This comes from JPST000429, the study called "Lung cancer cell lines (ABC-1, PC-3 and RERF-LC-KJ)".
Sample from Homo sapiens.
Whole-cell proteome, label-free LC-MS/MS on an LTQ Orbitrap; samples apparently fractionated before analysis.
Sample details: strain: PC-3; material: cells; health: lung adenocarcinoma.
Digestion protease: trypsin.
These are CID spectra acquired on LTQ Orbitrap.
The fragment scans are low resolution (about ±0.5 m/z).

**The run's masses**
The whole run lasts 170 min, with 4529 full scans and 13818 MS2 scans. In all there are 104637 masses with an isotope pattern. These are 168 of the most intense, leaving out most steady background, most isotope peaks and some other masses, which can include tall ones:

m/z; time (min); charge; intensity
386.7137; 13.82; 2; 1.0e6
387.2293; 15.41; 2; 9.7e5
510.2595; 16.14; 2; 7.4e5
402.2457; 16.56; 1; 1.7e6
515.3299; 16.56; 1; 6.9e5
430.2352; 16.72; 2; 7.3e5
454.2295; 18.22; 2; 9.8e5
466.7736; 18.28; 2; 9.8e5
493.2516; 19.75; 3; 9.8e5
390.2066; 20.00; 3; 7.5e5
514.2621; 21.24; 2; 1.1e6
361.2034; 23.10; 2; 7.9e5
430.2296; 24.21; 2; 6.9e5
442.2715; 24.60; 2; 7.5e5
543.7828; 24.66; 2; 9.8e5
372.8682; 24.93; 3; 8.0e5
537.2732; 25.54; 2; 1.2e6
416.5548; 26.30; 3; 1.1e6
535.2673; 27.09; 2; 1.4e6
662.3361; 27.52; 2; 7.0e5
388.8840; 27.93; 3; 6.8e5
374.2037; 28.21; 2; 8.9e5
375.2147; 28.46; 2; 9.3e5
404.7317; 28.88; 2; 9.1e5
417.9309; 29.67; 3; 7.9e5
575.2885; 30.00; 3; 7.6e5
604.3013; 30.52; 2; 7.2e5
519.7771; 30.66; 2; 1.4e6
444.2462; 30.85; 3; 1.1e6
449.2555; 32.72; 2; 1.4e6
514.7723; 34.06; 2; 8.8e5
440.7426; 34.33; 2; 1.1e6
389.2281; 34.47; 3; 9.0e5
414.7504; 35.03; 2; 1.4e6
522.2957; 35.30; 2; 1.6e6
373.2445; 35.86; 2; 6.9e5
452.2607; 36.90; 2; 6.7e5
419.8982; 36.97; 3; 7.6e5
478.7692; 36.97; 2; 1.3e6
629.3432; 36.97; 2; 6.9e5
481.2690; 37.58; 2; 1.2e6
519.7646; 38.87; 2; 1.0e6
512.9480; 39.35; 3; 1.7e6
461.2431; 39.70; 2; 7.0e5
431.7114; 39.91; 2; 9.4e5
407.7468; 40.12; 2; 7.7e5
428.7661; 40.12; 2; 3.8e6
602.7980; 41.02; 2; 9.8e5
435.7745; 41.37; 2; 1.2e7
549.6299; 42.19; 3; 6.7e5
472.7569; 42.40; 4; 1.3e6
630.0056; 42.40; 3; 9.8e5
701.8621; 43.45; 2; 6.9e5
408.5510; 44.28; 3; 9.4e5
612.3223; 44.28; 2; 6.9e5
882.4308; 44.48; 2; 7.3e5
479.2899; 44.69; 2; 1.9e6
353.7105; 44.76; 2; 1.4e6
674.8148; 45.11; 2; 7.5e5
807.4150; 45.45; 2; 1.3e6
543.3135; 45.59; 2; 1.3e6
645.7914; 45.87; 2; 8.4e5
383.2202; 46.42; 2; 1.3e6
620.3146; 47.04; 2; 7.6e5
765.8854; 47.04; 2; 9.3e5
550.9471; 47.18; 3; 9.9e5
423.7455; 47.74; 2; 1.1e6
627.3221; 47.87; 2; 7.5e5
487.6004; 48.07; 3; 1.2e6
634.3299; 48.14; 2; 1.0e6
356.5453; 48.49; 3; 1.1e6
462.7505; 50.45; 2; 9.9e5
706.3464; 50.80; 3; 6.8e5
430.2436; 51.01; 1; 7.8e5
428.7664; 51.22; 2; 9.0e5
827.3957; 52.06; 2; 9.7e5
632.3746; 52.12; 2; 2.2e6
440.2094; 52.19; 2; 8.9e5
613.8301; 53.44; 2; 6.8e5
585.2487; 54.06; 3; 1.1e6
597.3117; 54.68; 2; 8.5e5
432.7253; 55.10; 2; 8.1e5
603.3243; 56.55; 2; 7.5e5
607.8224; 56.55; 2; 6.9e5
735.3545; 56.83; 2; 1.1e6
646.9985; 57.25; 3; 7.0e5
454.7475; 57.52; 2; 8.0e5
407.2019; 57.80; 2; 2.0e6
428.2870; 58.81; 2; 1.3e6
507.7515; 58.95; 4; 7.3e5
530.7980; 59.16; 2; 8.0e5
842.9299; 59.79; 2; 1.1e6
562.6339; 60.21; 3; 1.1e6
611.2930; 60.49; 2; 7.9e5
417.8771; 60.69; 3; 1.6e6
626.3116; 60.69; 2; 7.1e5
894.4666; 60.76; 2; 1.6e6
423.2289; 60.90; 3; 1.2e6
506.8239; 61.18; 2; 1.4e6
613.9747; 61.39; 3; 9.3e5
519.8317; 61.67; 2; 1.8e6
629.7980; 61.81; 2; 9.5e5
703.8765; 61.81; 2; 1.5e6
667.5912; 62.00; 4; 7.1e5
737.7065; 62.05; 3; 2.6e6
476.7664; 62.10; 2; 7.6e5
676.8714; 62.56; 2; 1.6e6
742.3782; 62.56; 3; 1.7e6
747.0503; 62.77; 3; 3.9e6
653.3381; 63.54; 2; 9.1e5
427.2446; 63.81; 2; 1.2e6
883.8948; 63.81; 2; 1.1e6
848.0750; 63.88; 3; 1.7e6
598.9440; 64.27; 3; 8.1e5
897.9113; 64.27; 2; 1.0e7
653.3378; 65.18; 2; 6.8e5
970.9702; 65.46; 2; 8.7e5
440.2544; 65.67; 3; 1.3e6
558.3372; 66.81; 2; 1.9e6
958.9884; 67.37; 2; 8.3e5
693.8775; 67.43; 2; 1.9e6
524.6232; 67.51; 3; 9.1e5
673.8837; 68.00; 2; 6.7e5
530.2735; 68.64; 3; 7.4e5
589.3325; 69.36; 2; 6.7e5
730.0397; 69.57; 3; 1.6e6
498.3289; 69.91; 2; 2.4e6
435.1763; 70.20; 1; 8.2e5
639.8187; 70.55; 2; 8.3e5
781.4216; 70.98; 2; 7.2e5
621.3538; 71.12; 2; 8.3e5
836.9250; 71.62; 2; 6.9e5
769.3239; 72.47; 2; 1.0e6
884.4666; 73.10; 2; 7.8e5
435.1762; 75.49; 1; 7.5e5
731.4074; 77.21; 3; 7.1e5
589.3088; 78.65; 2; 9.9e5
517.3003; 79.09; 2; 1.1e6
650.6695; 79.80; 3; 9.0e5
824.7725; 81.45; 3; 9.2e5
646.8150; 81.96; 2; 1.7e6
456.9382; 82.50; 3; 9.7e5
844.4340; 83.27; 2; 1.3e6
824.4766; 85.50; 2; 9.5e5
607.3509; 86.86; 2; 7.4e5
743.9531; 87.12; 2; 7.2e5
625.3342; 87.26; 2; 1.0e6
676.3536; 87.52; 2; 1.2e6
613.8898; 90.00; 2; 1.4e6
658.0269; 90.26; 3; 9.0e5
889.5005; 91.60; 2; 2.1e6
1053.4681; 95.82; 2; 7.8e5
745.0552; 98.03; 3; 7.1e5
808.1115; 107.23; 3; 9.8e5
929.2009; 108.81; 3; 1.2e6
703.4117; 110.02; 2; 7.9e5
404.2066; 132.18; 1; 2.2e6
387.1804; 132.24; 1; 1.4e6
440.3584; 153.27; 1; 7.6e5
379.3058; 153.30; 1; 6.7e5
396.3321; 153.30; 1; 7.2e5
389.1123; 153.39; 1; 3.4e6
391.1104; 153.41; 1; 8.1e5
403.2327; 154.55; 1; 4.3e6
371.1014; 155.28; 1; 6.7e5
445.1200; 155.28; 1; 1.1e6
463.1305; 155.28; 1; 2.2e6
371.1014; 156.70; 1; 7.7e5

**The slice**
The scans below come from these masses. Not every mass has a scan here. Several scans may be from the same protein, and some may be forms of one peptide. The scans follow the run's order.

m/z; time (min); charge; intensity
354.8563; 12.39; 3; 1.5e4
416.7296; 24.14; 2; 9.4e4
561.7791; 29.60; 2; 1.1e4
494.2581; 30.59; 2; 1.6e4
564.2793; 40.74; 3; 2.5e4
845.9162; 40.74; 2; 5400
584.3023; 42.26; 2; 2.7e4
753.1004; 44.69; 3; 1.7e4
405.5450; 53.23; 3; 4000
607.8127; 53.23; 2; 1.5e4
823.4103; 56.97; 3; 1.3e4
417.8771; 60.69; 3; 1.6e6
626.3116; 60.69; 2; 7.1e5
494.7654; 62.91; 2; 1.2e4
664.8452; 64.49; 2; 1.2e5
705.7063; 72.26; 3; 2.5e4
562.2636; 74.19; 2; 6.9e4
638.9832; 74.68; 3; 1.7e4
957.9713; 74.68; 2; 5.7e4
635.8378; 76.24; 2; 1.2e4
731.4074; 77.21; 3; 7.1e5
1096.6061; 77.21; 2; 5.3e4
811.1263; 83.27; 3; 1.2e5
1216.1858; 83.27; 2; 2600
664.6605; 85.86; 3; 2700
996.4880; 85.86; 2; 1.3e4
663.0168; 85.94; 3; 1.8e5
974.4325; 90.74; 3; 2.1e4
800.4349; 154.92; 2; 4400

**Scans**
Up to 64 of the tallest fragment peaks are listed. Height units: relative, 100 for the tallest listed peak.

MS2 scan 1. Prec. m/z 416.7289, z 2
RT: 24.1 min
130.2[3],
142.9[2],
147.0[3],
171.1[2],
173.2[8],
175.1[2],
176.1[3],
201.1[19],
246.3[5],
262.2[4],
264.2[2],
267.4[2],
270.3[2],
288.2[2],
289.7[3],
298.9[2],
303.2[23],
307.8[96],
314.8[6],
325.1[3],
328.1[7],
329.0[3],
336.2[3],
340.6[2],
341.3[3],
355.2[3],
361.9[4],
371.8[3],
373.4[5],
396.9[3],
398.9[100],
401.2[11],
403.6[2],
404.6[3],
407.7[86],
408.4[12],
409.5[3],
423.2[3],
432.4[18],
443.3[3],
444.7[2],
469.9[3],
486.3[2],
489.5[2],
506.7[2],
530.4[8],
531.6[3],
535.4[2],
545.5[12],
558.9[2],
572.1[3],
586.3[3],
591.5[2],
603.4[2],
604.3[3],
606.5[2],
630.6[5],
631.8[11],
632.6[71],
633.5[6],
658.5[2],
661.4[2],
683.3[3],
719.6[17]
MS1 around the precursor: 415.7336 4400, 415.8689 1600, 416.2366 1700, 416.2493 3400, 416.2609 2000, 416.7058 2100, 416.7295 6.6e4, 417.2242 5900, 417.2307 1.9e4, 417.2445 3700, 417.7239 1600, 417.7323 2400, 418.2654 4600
Labelled peaks:
y(2) +AR	246.3
y(3) +G	303.2
y(4) +E	432.4
y(5) +L	545.5
y(6) +S	632.6
y(7) +S	719.6
b(2) +IS	201.1
b(3) +S	288.2
b(4) +L	401.2
b(5) +E	530.4
b(7) +GA	658.5
y(6)-H2O++	307.8
b(3)-H2O	270.3
parent-H2O++	407.7
b(5) 13C	531.6
y(6) 13C	633.5
Leading candidate: ISSLEGAR
Reliability: 99%
Protein: Fatty acid synthase (FASN, P49327)

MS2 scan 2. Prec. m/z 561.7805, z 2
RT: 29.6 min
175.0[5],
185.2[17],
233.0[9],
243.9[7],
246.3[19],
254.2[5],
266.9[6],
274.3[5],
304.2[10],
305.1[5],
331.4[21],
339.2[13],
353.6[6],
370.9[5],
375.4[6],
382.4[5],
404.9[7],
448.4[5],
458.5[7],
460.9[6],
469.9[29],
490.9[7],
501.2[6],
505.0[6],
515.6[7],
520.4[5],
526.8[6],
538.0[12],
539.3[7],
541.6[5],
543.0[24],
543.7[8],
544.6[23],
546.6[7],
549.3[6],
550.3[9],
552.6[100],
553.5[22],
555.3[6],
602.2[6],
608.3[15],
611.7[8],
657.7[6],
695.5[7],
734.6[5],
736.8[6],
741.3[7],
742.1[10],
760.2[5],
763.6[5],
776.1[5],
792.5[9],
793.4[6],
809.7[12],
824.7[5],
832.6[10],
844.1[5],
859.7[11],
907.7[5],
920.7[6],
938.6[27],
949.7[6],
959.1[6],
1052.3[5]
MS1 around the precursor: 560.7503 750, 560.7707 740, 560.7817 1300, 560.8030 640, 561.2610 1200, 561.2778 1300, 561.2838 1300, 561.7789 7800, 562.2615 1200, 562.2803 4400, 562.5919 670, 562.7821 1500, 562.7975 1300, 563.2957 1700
Labelled peaks:
y(2) +VR	274.3
y(3) +G	331.4
y(5) +NY	608.3
y(6) +S	695.5
y(7) +N	809.7
y(8) +E	938.6
y(8)++	469.9
b(2) +AL	185.2
b(7)	792.5
parent-H2O++	552.6
b(7) 13C	793.4
Leading candidate: ALENSNYGVR
Reliability: 99%
Protein: HEAT repeat-containing protein 5B (HEATR5B, Q9P2D3)

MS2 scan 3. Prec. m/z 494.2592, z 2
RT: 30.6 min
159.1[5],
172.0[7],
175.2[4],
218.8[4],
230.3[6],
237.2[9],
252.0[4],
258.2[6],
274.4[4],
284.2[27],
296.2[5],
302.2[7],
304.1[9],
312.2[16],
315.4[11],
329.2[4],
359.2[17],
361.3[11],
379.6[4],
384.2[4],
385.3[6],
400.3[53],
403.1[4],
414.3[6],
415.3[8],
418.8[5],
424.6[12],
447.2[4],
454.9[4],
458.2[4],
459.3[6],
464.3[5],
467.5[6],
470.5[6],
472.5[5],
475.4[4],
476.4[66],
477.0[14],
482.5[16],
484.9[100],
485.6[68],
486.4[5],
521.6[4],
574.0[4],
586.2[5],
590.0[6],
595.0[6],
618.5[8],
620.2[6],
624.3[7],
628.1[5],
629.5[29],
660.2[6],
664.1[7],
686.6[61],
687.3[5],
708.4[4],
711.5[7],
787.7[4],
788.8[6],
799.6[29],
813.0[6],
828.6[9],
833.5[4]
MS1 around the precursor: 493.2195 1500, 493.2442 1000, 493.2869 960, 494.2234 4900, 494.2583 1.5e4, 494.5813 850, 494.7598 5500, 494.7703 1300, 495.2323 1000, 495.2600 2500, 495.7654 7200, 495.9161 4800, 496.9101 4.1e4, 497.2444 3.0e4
Labelled peaks:
y(1) +R	175.2
y(5)	629.5
y(5)++	315.4
y(6) +G	686.6
y(7) +L	799.6
y(7)++	400.3
b(3) +STL	302.2
b(4) +G	359.2
b(3)-H2O	284.2
parent-H2O++	484.9
Leading candidate: STLGPEEVR
Reliability: 98%
Protein: HEAT repeat-containing protein 5B (HEATR5B, Q9P2D3)

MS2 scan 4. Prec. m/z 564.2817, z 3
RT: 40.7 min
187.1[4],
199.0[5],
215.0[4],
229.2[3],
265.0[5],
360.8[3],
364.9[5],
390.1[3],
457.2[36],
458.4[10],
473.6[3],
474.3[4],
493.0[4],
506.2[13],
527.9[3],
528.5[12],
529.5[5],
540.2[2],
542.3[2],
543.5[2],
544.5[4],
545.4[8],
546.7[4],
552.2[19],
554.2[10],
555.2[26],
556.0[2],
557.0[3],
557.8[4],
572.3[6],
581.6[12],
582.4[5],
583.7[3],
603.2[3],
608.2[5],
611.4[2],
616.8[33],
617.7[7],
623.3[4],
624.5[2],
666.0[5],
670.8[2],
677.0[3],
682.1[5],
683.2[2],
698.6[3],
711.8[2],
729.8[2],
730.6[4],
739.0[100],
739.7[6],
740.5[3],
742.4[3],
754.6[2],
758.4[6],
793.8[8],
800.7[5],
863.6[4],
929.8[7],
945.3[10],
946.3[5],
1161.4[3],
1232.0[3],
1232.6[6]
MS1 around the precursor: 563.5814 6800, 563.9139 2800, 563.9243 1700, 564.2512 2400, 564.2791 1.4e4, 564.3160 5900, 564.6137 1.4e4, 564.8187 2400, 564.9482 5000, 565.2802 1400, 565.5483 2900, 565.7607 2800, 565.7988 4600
Labelled peaks:
y(4)	457.2
y(5) +A	528.5
y(10)++	555.2
b(13)++	682.1
a(6)	554.2
y(4) 13C	458.4
y(5) 13C	529.5
Leading candidate: MPPAQGYEFAAAKGPR
Reliability: 99%
Protein: Transmembrane protein 74B (TMEM74B, Q9NUR3)

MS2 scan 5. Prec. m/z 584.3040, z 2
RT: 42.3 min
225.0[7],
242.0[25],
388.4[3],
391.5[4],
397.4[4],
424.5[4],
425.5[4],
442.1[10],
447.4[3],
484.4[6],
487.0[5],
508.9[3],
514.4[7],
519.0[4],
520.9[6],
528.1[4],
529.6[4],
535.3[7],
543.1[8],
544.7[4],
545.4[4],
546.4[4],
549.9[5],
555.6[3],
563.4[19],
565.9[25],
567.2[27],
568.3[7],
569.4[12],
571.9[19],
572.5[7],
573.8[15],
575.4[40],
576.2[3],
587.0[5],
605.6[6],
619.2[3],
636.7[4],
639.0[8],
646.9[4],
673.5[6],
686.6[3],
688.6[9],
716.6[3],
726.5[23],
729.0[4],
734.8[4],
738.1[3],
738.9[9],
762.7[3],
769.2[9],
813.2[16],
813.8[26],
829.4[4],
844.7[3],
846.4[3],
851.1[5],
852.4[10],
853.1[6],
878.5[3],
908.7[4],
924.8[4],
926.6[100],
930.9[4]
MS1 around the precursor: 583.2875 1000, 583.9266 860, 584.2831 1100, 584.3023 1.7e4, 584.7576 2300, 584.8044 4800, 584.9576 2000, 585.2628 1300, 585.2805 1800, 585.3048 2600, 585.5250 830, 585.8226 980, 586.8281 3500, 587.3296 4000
Labelled peaks:
y(5)	563.4
y(6) +Y	726.5
y(8) +LS	926.6
b(2) +LQ	242.0
b(4) +LS	442.1
b(8)	878.5
b(6)-H2O	688.6
parent-H2O++	575.4
Leading candidate: LQLSYTATDR
Reliability: 99%
Protein: Fatty acid synthase (FASN, P49327)

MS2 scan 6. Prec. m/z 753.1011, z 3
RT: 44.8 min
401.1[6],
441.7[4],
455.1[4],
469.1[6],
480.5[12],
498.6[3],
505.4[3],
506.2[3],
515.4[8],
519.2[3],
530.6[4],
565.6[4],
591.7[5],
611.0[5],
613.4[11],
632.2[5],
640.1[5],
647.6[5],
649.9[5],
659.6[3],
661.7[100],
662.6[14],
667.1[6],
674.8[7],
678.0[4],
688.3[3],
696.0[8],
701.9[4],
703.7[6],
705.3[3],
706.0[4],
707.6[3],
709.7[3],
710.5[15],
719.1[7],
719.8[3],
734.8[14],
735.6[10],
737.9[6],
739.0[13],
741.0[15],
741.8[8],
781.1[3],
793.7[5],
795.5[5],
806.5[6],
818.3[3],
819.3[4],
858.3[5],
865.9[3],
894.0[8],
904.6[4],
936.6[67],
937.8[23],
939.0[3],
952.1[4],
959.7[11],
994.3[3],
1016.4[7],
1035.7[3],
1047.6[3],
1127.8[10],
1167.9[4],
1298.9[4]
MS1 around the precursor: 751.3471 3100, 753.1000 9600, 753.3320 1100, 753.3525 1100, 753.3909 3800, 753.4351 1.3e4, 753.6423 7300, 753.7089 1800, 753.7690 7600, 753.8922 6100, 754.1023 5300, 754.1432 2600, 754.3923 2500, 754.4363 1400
Labelled peaks: none
Leading candidate: no peptide assigned

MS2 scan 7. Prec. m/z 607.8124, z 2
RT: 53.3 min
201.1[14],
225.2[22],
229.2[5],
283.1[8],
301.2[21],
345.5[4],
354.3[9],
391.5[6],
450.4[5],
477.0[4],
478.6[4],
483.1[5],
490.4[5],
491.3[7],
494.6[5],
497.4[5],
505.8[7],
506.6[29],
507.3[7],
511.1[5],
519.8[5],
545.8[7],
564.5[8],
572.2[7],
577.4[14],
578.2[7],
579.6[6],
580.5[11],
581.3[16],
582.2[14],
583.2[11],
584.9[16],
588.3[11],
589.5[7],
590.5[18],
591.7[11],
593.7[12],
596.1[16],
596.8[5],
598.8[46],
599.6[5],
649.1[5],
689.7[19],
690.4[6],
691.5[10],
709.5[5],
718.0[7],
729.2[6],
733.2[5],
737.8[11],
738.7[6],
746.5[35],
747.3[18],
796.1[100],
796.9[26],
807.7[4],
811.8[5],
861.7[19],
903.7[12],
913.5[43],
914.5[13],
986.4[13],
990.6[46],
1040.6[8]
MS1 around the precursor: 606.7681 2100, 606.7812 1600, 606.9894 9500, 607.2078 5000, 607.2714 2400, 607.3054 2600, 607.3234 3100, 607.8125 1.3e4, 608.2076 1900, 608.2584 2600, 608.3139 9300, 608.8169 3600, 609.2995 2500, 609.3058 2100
Labelled peaks:
y(4)	506.6
y(7) +EII	861.7
y(8) +E	990.6
y(9)++ +H	564.5
b(2) +SH	225.2
b(3) +E	354.3
b(4) +E	483.1
b(5) +I	596.1
b(6) +I	709.5
b(9) +SML	1040.6
b(6)-H2O	691.5
parent-H2O++	598.8
Leading candidate: SHEEIISMLR
Reliability: 99%
Protein: Myosin-14 (MYH14, Q7Z406)

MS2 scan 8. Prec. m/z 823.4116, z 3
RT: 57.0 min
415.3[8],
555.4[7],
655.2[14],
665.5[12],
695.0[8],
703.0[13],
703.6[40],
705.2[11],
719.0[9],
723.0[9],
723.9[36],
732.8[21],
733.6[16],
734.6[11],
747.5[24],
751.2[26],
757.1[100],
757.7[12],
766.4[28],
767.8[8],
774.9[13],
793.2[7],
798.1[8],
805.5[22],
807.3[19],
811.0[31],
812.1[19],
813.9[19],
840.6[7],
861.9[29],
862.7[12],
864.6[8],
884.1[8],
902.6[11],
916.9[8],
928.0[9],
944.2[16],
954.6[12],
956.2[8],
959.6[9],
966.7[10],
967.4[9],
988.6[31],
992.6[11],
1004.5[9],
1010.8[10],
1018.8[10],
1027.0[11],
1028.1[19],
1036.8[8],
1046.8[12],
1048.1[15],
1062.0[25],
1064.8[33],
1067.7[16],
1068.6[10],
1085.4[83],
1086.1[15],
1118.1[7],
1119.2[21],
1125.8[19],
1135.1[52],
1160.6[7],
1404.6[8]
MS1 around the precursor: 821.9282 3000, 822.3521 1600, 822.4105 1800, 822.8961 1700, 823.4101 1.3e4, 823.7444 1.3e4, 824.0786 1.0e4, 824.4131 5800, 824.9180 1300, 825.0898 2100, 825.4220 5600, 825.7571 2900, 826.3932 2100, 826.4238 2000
Labelled peaks:
y(7)	747.5
y(9) +QE	1004.5
y(11) +GV	1160.6
y(13) +PF	1404.6
y(13)++	703.0
y(19)++	1028.1
y(21)++ +GG	1085.4
y(22)+++ +V	757.1
b(9)	840.6
b(13)++	655.2
b(15)++ +GV	732.8
b(17)++ +QE	861.9
b(22)++	1118.1
b(23)+++ +S	774.9
y(21)+++ or b(15)-H2O++	723.9
Leading candidate: SIVGGSDHSSHPFGVQEPGVFISK
Reliability: 80%
Not ruled out: another sequence or form 20%
Protein: Protein scribble homolog (SCRIB, Q14160), if the peptide is right

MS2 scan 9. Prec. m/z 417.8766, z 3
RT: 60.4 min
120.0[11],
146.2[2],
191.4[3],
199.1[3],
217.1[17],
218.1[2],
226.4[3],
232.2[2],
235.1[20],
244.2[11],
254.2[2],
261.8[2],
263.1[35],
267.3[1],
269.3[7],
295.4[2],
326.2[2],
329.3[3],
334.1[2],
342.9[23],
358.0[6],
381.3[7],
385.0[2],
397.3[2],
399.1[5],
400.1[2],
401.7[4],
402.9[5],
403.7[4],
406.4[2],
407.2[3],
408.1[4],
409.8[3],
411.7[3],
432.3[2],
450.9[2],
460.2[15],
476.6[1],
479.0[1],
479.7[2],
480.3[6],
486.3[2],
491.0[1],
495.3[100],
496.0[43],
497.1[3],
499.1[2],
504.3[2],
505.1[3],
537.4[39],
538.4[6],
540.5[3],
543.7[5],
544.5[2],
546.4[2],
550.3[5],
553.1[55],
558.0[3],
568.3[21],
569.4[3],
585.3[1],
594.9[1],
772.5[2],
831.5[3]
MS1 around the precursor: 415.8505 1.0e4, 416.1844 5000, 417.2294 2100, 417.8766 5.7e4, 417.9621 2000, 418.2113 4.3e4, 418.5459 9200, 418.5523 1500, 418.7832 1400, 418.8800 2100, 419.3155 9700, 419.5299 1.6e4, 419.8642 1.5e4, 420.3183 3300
Labelled peaks:
y(2) +PK	244.2
y(3) +H	381.3
y(4) +V	480.3
y(5) +G	537.4
y(5)++	269.3
y(6)++ +F	342.9
y(7) +F	831.5
y(8)++ +S	460.2
y(9)++ +A	495.3
y(10)++ +D	553.1
b(2) +FD	263.1
b(5) +ASF	568.3
b(7) +FG	772.5
b(5)-H2O	550.3
a(2)	235.1
imm(F)	120.0
y(5) 13C	538.4
b(5) 13C	569.4
Leading candidate: FDASFFGVHPK
Reliability: 99%
Protein: Fatty acid synthase (FASN, P49327)

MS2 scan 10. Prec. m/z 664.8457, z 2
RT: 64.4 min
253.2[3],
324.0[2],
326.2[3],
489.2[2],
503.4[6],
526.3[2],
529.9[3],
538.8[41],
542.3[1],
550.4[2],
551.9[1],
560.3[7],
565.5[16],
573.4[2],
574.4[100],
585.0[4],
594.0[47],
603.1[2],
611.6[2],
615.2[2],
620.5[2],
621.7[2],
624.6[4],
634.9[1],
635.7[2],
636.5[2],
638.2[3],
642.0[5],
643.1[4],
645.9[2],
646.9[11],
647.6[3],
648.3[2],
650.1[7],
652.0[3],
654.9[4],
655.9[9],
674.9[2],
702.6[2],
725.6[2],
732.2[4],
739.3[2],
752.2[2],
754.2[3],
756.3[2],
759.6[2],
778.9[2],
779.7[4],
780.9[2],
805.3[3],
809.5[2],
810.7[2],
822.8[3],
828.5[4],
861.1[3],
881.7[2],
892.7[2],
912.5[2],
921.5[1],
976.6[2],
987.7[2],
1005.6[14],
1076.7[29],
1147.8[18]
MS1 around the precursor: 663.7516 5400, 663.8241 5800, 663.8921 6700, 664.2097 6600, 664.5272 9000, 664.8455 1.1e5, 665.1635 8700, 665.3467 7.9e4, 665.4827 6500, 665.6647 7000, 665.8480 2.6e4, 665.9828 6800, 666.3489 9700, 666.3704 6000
Labelled peaks:
y(2) +AY	253.2
y(9)	976.6
y(11)++ +PL	594.0
b(10)	1005.6
b(11) +A	1076.7
b(11)++	538.8
b(12) +A	1147.8
b(12)++	574.4
b(12)-H2O++	565.5
parent-H2O++	655.9
Leading candidate: AAPLDSIHSLAAY
Reliability: 99%
Protein: Fatty acid synthase (FASN, P49327)

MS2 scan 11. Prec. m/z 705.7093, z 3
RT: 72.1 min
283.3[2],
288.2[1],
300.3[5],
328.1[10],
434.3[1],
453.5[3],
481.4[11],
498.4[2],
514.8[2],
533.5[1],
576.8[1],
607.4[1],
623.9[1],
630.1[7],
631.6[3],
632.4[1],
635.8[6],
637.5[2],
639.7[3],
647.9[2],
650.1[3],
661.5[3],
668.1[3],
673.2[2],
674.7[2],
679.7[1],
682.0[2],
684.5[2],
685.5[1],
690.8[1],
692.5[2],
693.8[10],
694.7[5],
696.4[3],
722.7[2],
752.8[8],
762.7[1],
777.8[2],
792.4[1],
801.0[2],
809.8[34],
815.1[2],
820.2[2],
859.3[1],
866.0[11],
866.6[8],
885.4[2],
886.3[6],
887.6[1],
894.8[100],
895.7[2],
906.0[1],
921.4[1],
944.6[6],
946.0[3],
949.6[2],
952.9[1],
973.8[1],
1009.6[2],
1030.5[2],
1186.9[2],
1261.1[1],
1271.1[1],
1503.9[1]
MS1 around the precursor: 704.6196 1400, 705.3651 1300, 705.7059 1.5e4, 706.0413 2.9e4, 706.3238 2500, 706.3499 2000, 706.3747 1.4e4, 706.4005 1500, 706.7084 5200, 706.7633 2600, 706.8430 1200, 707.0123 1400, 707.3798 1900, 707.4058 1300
Labelled peaks:
y(12)++	635.8
y(14)++ +SF	752.8
y(15)++ +N	809.8
y(16)++ +I	866.0
y(17)++ +G	894.8
b(4)	328.1
b(6) +GI	498.4
b(6)-NH3	481.4
Leading candidate: GGNVGINSFGFGGSNVHIILR
Reliability: 90%
Protein: Fatty acid synthase (FASN, P49327)

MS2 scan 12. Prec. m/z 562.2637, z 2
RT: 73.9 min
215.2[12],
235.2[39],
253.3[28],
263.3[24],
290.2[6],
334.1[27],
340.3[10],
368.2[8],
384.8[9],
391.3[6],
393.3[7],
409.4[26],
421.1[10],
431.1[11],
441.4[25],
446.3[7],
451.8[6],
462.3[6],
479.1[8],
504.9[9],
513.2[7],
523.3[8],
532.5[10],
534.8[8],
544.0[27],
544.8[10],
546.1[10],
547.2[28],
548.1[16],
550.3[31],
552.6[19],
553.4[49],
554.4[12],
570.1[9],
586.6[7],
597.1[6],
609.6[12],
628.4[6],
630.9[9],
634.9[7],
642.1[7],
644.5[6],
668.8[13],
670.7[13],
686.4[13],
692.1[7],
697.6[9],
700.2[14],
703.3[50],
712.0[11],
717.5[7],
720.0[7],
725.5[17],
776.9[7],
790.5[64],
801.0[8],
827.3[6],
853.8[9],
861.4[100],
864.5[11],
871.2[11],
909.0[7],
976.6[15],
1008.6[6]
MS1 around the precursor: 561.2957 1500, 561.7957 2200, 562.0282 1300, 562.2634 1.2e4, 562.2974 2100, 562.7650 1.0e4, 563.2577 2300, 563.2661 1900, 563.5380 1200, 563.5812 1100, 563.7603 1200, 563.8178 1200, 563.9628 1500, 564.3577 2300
Against scan 9, this peptide measures about 128.10 Da lighter. Shared peaks include that scan's b(2). Shifted by that mass: scan 9's y(3) to 253.3 (y(2) here), y(5) to 409.4 (y(4) here), y(7) to 703.3 (y(6) here).
Labelled peaks:
y(2) +HP	253.3
y(4) +GV	409.4
y(6) +FF	703.3
y(7) +S	790.5
y(8) +A	861.4
y(9) +D	976.6
b(2) +FD	263.3
b(3) +A	334.1
b(4) +S	421.1
b(9)	1008.6
y(4)-H2O	391.3
b(5)-H2O	550.3
a(2)	235.2
a(4)	393.3
parent-H2O++	553.4
Leading candidate: FDASFFGVHP
Reliability: 99%
Protein: Fatty acid synthase (FASN, P49327)

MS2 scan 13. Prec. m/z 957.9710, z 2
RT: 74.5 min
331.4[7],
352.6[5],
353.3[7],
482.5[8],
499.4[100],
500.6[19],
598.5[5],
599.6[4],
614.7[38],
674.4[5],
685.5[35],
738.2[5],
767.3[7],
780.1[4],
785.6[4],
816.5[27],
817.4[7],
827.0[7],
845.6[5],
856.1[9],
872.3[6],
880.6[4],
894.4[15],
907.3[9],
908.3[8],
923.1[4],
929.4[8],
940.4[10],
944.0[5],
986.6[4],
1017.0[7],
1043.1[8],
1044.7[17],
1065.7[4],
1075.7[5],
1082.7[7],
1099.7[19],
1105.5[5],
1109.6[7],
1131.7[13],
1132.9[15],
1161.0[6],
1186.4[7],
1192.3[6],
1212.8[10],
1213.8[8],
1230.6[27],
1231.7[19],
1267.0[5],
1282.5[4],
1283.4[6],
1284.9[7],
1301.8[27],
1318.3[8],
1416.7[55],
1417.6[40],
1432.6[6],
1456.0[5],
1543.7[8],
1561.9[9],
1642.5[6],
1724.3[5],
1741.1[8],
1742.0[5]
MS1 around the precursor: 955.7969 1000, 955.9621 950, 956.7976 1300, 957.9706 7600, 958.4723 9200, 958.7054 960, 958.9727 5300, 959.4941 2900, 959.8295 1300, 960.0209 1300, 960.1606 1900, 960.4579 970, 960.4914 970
Labelled peaks:
y(3) +GVR	331.4
y(5) +PA	499.4
y(6) +D	614.7
y(7) +A	685.5
y(8) +M	816.5
y(9) +L	929.4
y(10) +D	1044.7
y(11) +S	1131.7
b(5)	598.5
b(8) +WSD	986.6
b(9) +L	1099.7
b(10) +M	1230.6
b(11) +A	1301.8
b(12) +D	1416.7
b(16)	1741.1
y(5)-NH3	482.5
b(9)-NH3	1082.7
b(10)-H2O	1212.8
b(11)-NH3	1284.9
y(5) 13C	500.6
y(8) 13C	817.4
b(10) 13C	1231.7
b(12) 13C	1417.6
b(16) 13C	1742.0
Leading candidate: ILQQDWSDLMADPAGVR
Reliability: 99%
Protein: Envoplakin (EVPL, Q92817) (or a close relative)

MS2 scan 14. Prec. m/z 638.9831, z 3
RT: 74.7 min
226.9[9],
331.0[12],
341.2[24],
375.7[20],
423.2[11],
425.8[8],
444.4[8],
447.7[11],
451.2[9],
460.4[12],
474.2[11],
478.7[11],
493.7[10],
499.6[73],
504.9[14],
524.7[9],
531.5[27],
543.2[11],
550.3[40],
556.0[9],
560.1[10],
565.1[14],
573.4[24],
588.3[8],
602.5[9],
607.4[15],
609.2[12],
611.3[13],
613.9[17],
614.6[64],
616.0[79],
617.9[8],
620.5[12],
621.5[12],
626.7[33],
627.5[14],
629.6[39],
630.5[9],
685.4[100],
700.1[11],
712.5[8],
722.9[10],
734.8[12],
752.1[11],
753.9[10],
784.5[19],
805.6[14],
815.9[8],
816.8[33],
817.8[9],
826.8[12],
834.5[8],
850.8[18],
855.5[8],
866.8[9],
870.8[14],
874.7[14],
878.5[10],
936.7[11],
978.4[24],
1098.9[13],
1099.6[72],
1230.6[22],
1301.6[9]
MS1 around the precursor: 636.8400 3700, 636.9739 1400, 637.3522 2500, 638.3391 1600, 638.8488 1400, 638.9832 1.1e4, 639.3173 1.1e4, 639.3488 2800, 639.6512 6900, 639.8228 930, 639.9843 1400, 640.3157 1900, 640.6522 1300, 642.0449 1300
The same neutral mass as scan 13, in a different charge state and at about the same time. The peaks in common include that scan's b(9), b(10), b(11), y(5), y(6) and y(7).
Labelled peaks:
y(5)	499.6
y(6) +D	614.6
y(7) +A	685.4
b(6)	784.5
b(8)++ +SD	493.7
b(9) +L	1099.6
b(9)++	550.3
b(10) +M	1230.6
b(10)++	616.0
b(11) +A	1301.6
b(12)-H2O++	700.1
Leading candidate: ILQQDWSDLMADPAGVR
Reliability: 90%
Protein: Envoplakin (EVPL, Q92817) (or a close relative)

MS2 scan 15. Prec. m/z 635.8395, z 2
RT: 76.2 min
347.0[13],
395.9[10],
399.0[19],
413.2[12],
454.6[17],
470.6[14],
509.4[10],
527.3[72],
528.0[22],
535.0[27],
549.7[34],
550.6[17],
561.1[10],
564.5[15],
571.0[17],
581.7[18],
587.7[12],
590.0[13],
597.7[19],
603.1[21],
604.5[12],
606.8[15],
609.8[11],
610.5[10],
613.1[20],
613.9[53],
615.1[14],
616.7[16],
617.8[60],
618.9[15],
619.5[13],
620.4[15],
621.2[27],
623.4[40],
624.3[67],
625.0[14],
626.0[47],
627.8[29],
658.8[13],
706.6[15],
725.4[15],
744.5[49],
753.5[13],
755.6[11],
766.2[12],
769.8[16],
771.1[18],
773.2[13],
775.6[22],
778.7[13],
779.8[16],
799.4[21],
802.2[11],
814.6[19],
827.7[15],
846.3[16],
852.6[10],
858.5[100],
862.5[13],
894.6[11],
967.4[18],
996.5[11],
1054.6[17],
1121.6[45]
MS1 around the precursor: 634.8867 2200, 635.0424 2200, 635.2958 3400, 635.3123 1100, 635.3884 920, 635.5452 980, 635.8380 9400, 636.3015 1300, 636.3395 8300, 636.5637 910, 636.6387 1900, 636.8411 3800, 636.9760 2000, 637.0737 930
Labelled peaks:
y(7)	744.5
y(8) +N	858.5
b(4)	413.2
b(5) +N	527.3
b(6) +P	624.3
b(7) +E	753.5
b(11)	1121.6
b(5)-H2O	509.4
Leading candidate: SLLVNPEGPTLM
Reliability: 60%
Not ruled out: another sequence or form 40%
Protein: Fatty acid synthase (FASN, P49327), if the peptide is right

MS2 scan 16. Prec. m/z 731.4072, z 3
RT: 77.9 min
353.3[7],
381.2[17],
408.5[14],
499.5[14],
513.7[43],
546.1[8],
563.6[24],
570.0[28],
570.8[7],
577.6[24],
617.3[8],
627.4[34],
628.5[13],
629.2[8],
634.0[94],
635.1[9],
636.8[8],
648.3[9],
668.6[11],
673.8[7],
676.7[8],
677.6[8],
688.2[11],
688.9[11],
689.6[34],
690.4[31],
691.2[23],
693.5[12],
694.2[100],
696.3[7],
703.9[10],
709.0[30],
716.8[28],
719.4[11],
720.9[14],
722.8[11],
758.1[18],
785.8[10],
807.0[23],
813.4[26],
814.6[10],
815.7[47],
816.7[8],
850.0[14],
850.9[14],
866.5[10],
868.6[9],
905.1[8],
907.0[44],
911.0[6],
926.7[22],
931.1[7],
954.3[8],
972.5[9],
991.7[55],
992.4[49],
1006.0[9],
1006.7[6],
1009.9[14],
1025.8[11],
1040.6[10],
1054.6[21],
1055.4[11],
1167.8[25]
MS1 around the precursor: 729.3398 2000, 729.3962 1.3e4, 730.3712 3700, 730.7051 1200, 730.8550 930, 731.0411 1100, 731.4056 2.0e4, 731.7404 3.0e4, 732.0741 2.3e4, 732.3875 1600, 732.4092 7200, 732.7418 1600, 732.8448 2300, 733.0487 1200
Labelled peaks:
y(7)	813.4
y(8) +L	926.7
y(9) +Q	1054.6
y(10) +L	1167.8
y(12)++ +PL	689.6
y(13)++ +H	758.1
y(15)++ +SP	850.0
y(18)++ +GLL	991.7
y(19)+++ +P	694.2
b(4)	381.2
b(8)++	408.5
b(10) +PL	1025.8
b(10)++	513.7
b(11)++ +L	570.0
b(12)++ +Q	634.0
b(19)++	1009.9
a(4)	353.3
y(5) or b(6)-H2O	563.6
b(8) or b(15)++	815.7
y(7) 13C	814.6
Leading candidate: IPGLLSPHPLLQLSYTATDR
Reliability: 99%
Protein: Fatty acid synthase (FASN, P49327)

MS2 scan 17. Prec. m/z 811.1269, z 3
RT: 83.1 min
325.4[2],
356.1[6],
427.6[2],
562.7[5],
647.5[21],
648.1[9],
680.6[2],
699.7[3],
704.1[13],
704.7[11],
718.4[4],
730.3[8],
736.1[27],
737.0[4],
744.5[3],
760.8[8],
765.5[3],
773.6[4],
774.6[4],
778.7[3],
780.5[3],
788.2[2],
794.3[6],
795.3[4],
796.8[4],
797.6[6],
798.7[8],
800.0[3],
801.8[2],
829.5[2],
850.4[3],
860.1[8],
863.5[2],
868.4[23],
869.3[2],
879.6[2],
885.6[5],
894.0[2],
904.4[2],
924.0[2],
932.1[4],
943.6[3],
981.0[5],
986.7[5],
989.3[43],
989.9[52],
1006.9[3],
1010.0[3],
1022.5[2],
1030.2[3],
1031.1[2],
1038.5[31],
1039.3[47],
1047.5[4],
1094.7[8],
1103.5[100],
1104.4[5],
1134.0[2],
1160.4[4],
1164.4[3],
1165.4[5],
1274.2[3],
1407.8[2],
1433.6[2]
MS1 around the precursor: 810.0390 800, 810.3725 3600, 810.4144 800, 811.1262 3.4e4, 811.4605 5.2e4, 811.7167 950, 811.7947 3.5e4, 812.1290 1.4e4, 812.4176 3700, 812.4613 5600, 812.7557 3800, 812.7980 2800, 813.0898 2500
Labelled peaks:
y(8)	885.6
y(9) +H	1022.5
y(12)++ +GLT	647.5
y(13)++ +L	704.1
y(17)++	932.1
y(18)++ +N	989.3
y(19)++ +V	1038.5
y(20)++ +E	1103.5
y(20)+++	736.1
b(3) +LLE	356.1
y(16)++ or y(8)-NH3	868.4
Leading candidate: LLEVNQQSLLGLTHGEAVQLLR
Reliability: 99%
Protein: Protein scribble homolog (SCRIB, Q14160)

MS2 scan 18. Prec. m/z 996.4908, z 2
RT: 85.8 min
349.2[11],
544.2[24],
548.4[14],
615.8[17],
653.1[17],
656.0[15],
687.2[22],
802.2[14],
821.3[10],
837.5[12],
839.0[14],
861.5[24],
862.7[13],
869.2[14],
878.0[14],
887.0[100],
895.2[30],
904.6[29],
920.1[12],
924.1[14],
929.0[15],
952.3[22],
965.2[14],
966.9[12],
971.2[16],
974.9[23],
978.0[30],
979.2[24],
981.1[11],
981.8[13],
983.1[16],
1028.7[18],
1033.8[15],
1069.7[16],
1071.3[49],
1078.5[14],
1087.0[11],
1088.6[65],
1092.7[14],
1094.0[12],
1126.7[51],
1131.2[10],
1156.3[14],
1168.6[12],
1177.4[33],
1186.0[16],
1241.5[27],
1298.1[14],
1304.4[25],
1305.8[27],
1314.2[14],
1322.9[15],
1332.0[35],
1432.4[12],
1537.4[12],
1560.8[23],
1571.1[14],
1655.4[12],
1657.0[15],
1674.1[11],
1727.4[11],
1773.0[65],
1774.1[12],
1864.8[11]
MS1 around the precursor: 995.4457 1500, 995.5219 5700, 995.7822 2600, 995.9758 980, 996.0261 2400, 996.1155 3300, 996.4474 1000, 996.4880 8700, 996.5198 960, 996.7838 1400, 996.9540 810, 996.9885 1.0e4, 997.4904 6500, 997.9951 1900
Labelled peaks:
y(8)	904.6
y(12)	1332.0
b(4)	548.4
b(7) +IEA	861.5
b(9) +NL	1088.6
b(13)	1560.8
b(15) +IV	1773.0
b(14)-NH3	1657.0
b(15) 13C	1774.1
Leading candidate: VFDWIEANLSEQQIVSN
Reliability: 99%
Protein: Eukaryotic translation initiation factor 4 gamma 1 (EIF4G1, Q04637)

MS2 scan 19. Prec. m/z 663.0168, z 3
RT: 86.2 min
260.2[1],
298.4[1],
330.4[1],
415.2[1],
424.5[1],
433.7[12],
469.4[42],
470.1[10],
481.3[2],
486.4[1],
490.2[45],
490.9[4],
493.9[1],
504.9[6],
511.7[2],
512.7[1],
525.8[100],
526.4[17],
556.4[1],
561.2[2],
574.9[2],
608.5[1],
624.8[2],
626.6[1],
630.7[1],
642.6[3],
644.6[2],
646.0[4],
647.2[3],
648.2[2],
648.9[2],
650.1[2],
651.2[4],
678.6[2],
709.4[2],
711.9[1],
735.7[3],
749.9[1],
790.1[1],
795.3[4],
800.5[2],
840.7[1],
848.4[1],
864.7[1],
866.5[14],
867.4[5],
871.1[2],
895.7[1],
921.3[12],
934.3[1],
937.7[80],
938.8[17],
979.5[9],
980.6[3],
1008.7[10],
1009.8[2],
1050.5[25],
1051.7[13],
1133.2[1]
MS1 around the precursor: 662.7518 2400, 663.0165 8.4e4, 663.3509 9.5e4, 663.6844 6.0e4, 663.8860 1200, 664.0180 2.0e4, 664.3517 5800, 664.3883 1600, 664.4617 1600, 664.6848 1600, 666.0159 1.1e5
Labelled peaks:
b(13)++	735.7
b(16)++ +ELE	921.3
y(8)++ or b(8)++	469.4
b(9)++ or y(9)++	525.8
y(16)++ or y(8)	937.7
b(9) or y(9)	1050.5
Leading candidate: LEHIEEVSLFGKSELEK
Reliability: 35%
Not ruled out: another sequence or form 65%
Protein: Centrosomal protein of 135 kDa (CEP135, Q66GS9), if the peptide is right

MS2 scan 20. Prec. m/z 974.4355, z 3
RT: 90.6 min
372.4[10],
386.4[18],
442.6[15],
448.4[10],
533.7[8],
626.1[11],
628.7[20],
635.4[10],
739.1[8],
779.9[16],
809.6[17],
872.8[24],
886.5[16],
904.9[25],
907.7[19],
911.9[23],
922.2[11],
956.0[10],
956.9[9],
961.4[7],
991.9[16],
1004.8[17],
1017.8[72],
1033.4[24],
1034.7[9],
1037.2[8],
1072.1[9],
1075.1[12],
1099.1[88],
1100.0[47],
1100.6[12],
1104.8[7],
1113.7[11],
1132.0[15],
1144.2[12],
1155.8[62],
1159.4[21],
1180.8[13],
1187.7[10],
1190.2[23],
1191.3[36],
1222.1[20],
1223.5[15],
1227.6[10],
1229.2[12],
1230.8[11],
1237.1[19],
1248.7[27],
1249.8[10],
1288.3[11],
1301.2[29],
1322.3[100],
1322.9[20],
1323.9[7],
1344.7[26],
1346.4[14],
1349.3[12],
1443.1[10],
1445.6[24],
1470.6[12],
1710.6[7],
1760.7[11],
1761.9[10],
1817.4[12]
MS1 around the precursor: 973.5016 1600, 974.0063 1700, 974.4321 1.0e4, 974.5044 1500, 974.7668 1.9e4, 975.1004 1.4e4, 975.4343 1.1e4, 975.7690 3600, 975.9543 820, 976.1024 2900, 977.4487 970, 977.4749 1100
Labelled peaks:
y(7)	886.5
y(8) +F	1033.4
y(12)++	739.1
y(17)++	1017.8
y(18)++ +Y	1099.1
y(19)++ +L	1155.8
y(20)++ +A	1191.3
y(21)++ +D	1248.7
y(22)++ +F	1322.3
b(11)	1346.4
b(12) +V	1445.6
b(21)++	1301.2
b(22)++ +S	1344.7
b(20)-H2O++	1227.6
Leading candidate: MFFDALYDEDVVKEDAFYSWESSK
Reliability: 99%
Protein: Eukaryotic translation initiation factor 4 gamma 1 (EIF4G1, Q04637)

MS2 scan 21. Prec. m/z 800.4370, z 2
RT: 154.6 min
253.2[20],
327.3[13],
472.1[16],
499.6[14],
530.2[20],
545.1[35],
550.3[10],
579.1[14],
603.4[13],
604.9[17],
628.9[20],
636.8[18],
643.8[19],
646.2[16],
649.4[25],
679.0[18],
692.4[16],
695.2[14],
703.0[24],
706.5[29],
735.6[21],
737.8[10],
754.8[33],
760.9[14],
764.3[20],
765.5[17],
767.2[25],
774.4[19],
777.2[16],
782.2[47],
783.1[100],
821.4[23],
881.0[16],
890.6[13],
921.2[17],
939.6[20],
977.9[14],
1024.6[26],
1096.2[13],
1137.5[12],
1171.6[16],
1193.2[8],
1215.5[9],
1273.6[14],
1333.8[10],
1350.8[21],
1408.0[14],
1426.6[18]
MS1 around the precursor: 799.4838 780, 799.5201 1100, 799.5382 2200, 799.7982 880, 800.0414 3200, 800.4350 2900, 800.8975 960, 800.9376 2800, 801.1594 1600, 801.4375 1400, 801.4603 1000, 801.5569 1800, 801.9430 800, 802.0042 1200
Labelled peaks:
y(12)	1273.6
b(5)	545.1
b(6) +T	646.2
b(8) +GA	774.4
b(12)	1215.5
y(14)-NH3	1426.6
b(2)-NH3	253.2
Leading candidate: RIGSMTGAEQALLPR
Reliability: 90%
Protein: Anion exchange protein 2 (SLC4A2, P04920)

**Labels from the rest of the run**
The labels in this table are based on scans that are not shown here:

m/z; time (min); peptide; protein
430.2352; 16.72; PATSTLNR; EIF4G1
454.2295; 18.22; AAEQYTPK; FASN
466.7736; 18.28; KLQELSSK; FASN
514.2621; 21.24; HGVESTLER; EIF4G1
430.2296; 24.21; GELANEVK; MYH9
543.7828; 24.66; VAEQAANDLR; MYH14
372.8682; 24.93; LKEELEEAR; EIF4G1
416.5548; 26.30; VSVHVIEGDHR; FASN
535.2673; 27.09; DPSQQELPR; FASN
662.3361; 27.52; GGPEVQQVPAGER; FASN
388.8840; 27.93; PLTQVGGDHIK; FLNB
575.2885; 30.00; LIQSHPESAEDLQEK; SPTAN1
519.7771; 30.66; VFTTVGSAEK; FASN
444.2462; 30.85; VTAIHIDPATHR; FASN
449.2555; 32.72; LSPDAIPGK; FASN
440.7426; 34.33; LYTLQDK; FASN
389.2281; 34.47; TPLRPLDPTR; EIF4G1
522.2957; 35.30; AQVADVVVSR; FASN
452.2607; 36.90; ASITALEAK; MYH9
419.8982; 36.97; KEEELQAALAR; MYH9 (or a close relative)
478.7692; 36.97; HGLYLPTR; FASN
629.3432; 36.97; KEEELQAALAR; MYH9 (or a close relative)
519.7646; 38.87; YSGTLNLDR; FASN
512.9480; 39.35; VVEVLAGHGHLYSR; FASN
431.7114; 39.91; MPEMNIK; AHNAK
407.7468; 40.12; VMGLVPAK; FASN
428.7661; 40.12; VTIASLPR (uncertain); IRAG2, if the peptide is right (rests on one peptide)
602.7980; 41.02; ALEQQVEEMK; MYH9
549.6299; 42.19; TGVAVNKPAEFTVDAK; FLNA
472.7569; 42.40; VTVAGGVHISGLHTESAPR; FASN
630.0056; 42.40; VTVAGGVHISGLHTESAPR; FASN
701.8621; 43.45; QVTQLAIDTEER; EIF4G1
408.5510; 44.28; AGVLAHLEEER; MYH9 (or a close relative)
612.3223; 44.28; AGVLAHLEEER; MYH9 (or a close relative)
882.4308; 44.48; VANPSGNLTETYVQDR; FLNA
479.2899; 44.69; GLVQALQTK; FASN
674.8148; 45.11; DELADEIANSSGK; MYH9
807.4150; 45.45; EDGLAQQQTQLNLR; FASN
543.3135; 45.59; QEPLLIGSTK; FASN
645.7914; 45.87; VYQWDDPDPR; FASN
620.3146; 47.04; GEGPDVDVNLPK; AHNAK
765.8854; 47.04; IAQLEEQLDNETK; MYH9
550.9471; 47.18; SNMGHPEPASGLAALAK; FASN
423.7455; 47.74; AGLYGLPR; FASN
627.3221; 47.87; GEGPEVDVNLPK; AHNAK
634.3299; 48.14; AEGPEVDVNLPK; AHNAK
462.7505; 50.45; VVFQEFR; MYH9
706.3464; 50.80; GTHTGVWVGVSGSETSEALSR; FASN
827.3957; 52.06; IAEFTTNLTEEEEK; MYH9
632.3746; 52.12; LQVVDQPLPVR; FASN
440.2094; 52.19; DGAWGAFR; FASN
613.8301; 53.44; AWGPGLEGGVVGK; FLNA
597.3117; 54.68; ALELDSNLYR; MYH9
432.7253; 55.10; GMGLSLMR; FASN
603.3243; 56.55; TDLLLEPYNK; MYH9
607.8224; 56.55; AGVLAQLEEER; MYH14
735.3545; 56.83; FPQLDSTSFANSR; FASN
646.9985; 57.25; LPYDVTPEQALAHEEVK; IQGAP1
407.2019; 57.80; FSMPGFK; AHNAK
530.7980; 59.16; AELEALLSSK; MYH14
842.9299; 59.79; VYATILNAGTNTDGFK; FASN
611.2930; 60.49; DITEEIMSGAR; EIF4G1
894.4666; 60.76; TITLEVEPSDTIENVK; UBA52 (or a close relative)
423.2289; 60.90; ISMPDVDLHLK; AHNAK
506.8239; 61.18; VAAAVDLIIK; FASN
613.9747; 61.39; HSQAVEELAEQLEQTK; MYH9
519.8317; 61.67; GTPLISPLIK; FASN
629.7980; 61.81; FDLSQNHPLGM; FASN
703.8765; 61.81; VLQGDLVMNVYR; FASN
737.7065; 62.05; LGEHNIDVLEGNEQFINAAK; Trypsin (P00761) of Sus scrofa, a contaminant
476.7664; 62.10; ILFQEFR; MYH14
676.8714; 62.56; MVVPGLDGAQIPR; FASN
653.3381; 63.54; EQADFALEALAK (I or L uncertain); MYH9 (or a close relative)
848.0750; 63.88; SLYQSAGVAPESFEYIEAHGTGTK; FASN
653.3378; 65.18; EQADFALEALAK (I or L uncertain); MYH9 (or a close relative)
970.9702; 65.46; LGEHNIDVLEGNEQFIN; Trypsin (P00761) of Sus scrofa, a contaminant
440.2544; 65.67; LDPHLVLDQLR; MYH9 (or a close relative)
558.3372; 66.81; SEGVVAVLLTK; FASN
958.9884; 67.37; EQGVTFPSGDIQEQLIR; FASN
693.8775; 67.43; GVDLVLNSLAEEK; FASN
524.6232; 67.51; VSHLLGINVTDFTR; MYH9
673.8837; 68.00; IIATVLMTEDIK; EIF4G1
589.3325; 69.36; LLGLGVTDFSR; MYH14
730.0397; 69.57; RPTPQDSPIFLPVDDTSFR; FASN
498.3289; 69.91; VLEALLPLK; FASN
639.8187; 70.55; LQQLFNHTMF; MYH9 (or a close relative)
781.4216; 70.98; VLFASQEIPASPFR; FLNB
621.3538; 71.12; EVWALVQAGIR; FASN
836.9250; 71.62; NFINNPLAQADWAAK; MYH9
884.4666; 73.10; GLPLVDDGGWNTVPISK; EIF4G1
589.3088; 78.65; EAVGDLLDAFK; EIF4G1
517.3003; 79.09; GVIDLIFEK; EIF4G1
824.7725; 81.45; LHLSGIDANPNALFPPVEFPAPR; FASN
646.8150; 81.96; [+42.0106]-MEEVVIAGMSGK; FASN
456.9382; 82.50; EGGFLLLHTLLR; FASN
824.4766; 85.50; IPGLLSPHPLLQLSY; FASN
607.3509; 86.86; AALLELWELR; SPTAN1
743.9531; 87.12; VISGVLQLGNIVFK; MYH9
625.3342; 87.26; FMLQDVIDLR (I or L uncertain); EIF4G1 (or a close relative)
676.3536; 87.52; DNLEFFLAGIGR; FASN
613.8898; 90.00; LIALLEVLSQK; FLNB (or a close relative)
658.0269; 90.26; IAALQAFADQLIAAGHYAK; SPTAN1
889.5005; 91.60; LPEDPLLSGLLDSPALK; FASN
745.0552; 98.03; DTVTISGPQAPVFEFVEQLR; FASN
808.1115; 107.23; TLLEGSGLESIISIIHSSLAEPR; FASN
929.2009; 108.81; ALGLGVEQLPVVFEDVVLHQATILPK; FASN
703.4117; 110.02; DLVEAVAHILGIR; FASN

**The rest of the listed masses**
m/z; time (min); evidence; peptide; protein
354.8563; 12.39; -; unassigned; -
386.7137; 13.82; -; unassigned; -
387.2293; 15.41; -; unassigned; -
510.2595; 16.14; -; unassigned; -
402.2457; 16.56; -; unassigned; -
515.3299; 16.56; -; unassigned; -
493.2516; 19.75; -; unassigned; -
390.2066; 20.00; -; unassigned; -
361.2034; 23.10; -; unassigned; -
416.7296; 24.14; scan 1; ISSLEGAR; FASN
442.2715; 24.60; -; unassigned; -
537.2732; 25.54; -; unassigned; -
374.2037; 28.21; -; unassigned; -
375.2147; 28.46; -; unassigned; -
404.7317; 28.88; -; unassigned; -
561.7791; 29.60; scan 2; ALENSNYGVR; HEATR5B
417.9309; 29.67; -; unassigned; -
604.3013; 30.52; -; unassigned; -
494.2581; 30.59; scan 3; STLGPEEVR; HEATR5B
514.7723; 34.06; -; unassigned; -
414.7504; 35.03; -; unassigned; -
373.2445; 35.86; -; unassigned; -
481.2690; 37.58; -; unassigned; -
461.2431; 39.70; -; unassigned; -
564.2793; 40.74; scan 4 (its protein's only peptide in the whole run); MPPAQGYEFAAAKGPR; TMEM74B (rests on one peptide)
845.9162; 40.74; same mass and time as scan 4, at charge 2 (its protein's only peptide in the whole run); MPPAQGYEFAAAKGPR; TMEM74B (rests on one peptide)
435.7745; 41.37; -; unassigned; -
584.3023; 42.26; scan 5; LQLSYTATDR; FASN
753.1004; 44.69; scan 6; unassigned; -
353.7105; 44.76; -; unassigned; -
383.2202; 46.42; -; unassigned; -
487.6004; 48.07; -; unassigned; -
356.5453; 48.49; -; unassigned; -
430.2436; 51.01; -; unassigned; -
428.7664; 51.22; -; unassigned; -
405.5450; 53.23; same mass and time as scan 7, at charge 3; SHEEIISMLR; MYH14
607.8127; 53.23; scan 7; SHEEIISMLR; MYH14
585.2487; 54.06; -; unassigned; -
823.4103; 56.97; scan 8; SIVGGSDHSSHPFGVQEPGVFISK (uncertain); SCRIB, if the peptide is right
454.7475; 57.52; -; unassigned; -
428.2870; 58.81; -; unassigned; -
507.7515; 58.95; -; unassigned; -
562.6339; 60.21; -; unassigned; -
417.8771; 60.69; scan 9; FDASFFGVHPK; FASN
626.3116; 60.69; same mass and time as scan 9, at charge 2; FDASFFGVHPK; FASN
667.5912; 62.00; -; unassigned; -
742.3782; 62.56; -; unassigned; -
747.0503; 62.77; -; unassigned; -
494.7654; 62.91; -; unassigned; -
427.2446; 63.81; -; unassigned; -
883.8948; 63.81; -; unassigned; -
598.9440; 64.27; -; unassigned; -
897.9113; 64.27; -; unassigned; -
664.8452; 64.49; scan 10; AAPLDSIHSLAAY; FASN
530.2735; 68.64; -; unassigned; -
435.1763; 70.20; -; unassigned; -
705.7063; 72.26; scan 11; GGNVGINSFGFGGSNVHIILR; FASN
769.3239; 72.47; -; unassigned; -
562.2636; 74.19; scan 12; FDASFFGVHP; FASN
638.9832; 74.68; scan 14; ILQQDWSDLMADPAGVR; EVPL (or a close relative)
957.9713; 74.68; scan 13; ILQQDWSDLMADPAGVR; EVPL (or a close relative)
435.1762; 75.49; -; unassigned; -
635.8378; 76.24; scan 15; SLLVNPEGPTLM (uncertain); FASN, if the peptide is right
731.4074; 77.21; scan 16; IPGLLSPHPLLQLSYTATDR; FASN
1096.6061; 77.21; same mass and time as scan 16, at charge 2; IPGLLSPHPLLQLSYTATDR; FASN
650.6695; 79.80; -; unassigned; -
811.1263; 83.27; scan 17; LLEVNQQSLLGLTHGEAVQLLR; SCRIB
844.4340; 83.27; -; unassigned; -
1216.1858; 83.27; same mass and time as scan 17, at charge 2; LLEVNQQSLLGLTHGEAVQLLR; SCRIB
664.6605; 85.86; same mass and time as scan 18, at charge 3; VFDWIEANLSEQQIVSN; EIF4G1
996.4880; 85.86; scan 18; VFDWIEANLSEQQIVSN; EIF4G1
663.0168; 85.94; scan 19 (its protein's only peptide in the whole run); LEHIEEVSLFGKSELEK (only a guess); CEP135, if the peptide is right (rests on one peptide)
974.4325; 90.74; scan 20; MFFDALYDEDVVKEDAFYSWESSK; EIF4G1
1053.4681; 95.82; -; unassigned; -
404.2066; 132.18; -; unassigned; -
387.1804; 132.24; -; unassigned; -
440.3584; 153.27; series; probably an ethoxylated polymer, in a series 44.026 Da apart in neutral mass; -
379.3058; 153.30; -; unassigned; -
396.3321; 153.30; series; probably an ethoxylated polymer, in a series 44.026 Da apart in neutral mass; -
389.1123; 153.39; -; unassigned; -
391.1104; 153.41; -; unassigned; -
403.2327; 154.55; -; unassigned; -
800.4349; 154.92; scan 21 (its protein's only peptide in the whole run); RIGSMTGAEQALLPR; SLC4A2 (rests on one peptide)
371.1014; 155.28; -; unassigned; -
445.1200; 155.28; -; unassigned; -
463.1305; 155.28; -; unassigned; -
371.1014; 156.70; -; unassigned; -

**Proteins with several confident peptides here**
- Scans 1, 5, 9, 10, 11, 12 and 16: 7 peptides of Fatty acid synthase (FASN, P49327). These scans cover residues 60-70, 385-405, 1256-1275, 1946-1953 and 2276-2288 of its 2511 residues. Scan 15 may belong here too.
- Scans 2 and 3: 2 peptides of HEAT repeat-containing protein 5B (HEATR5B, Q9P2D3). These scans cover residues 226-235 and 842-850 of its 2071 residues.
- Scans 18 and 20: 2 peptides of Eukaryotic translation initiation factor 4 gamma 1 (EIF4G1, Q04637). These scans cover residues 1460-1476 and 1544-1567 of its 1599 residues.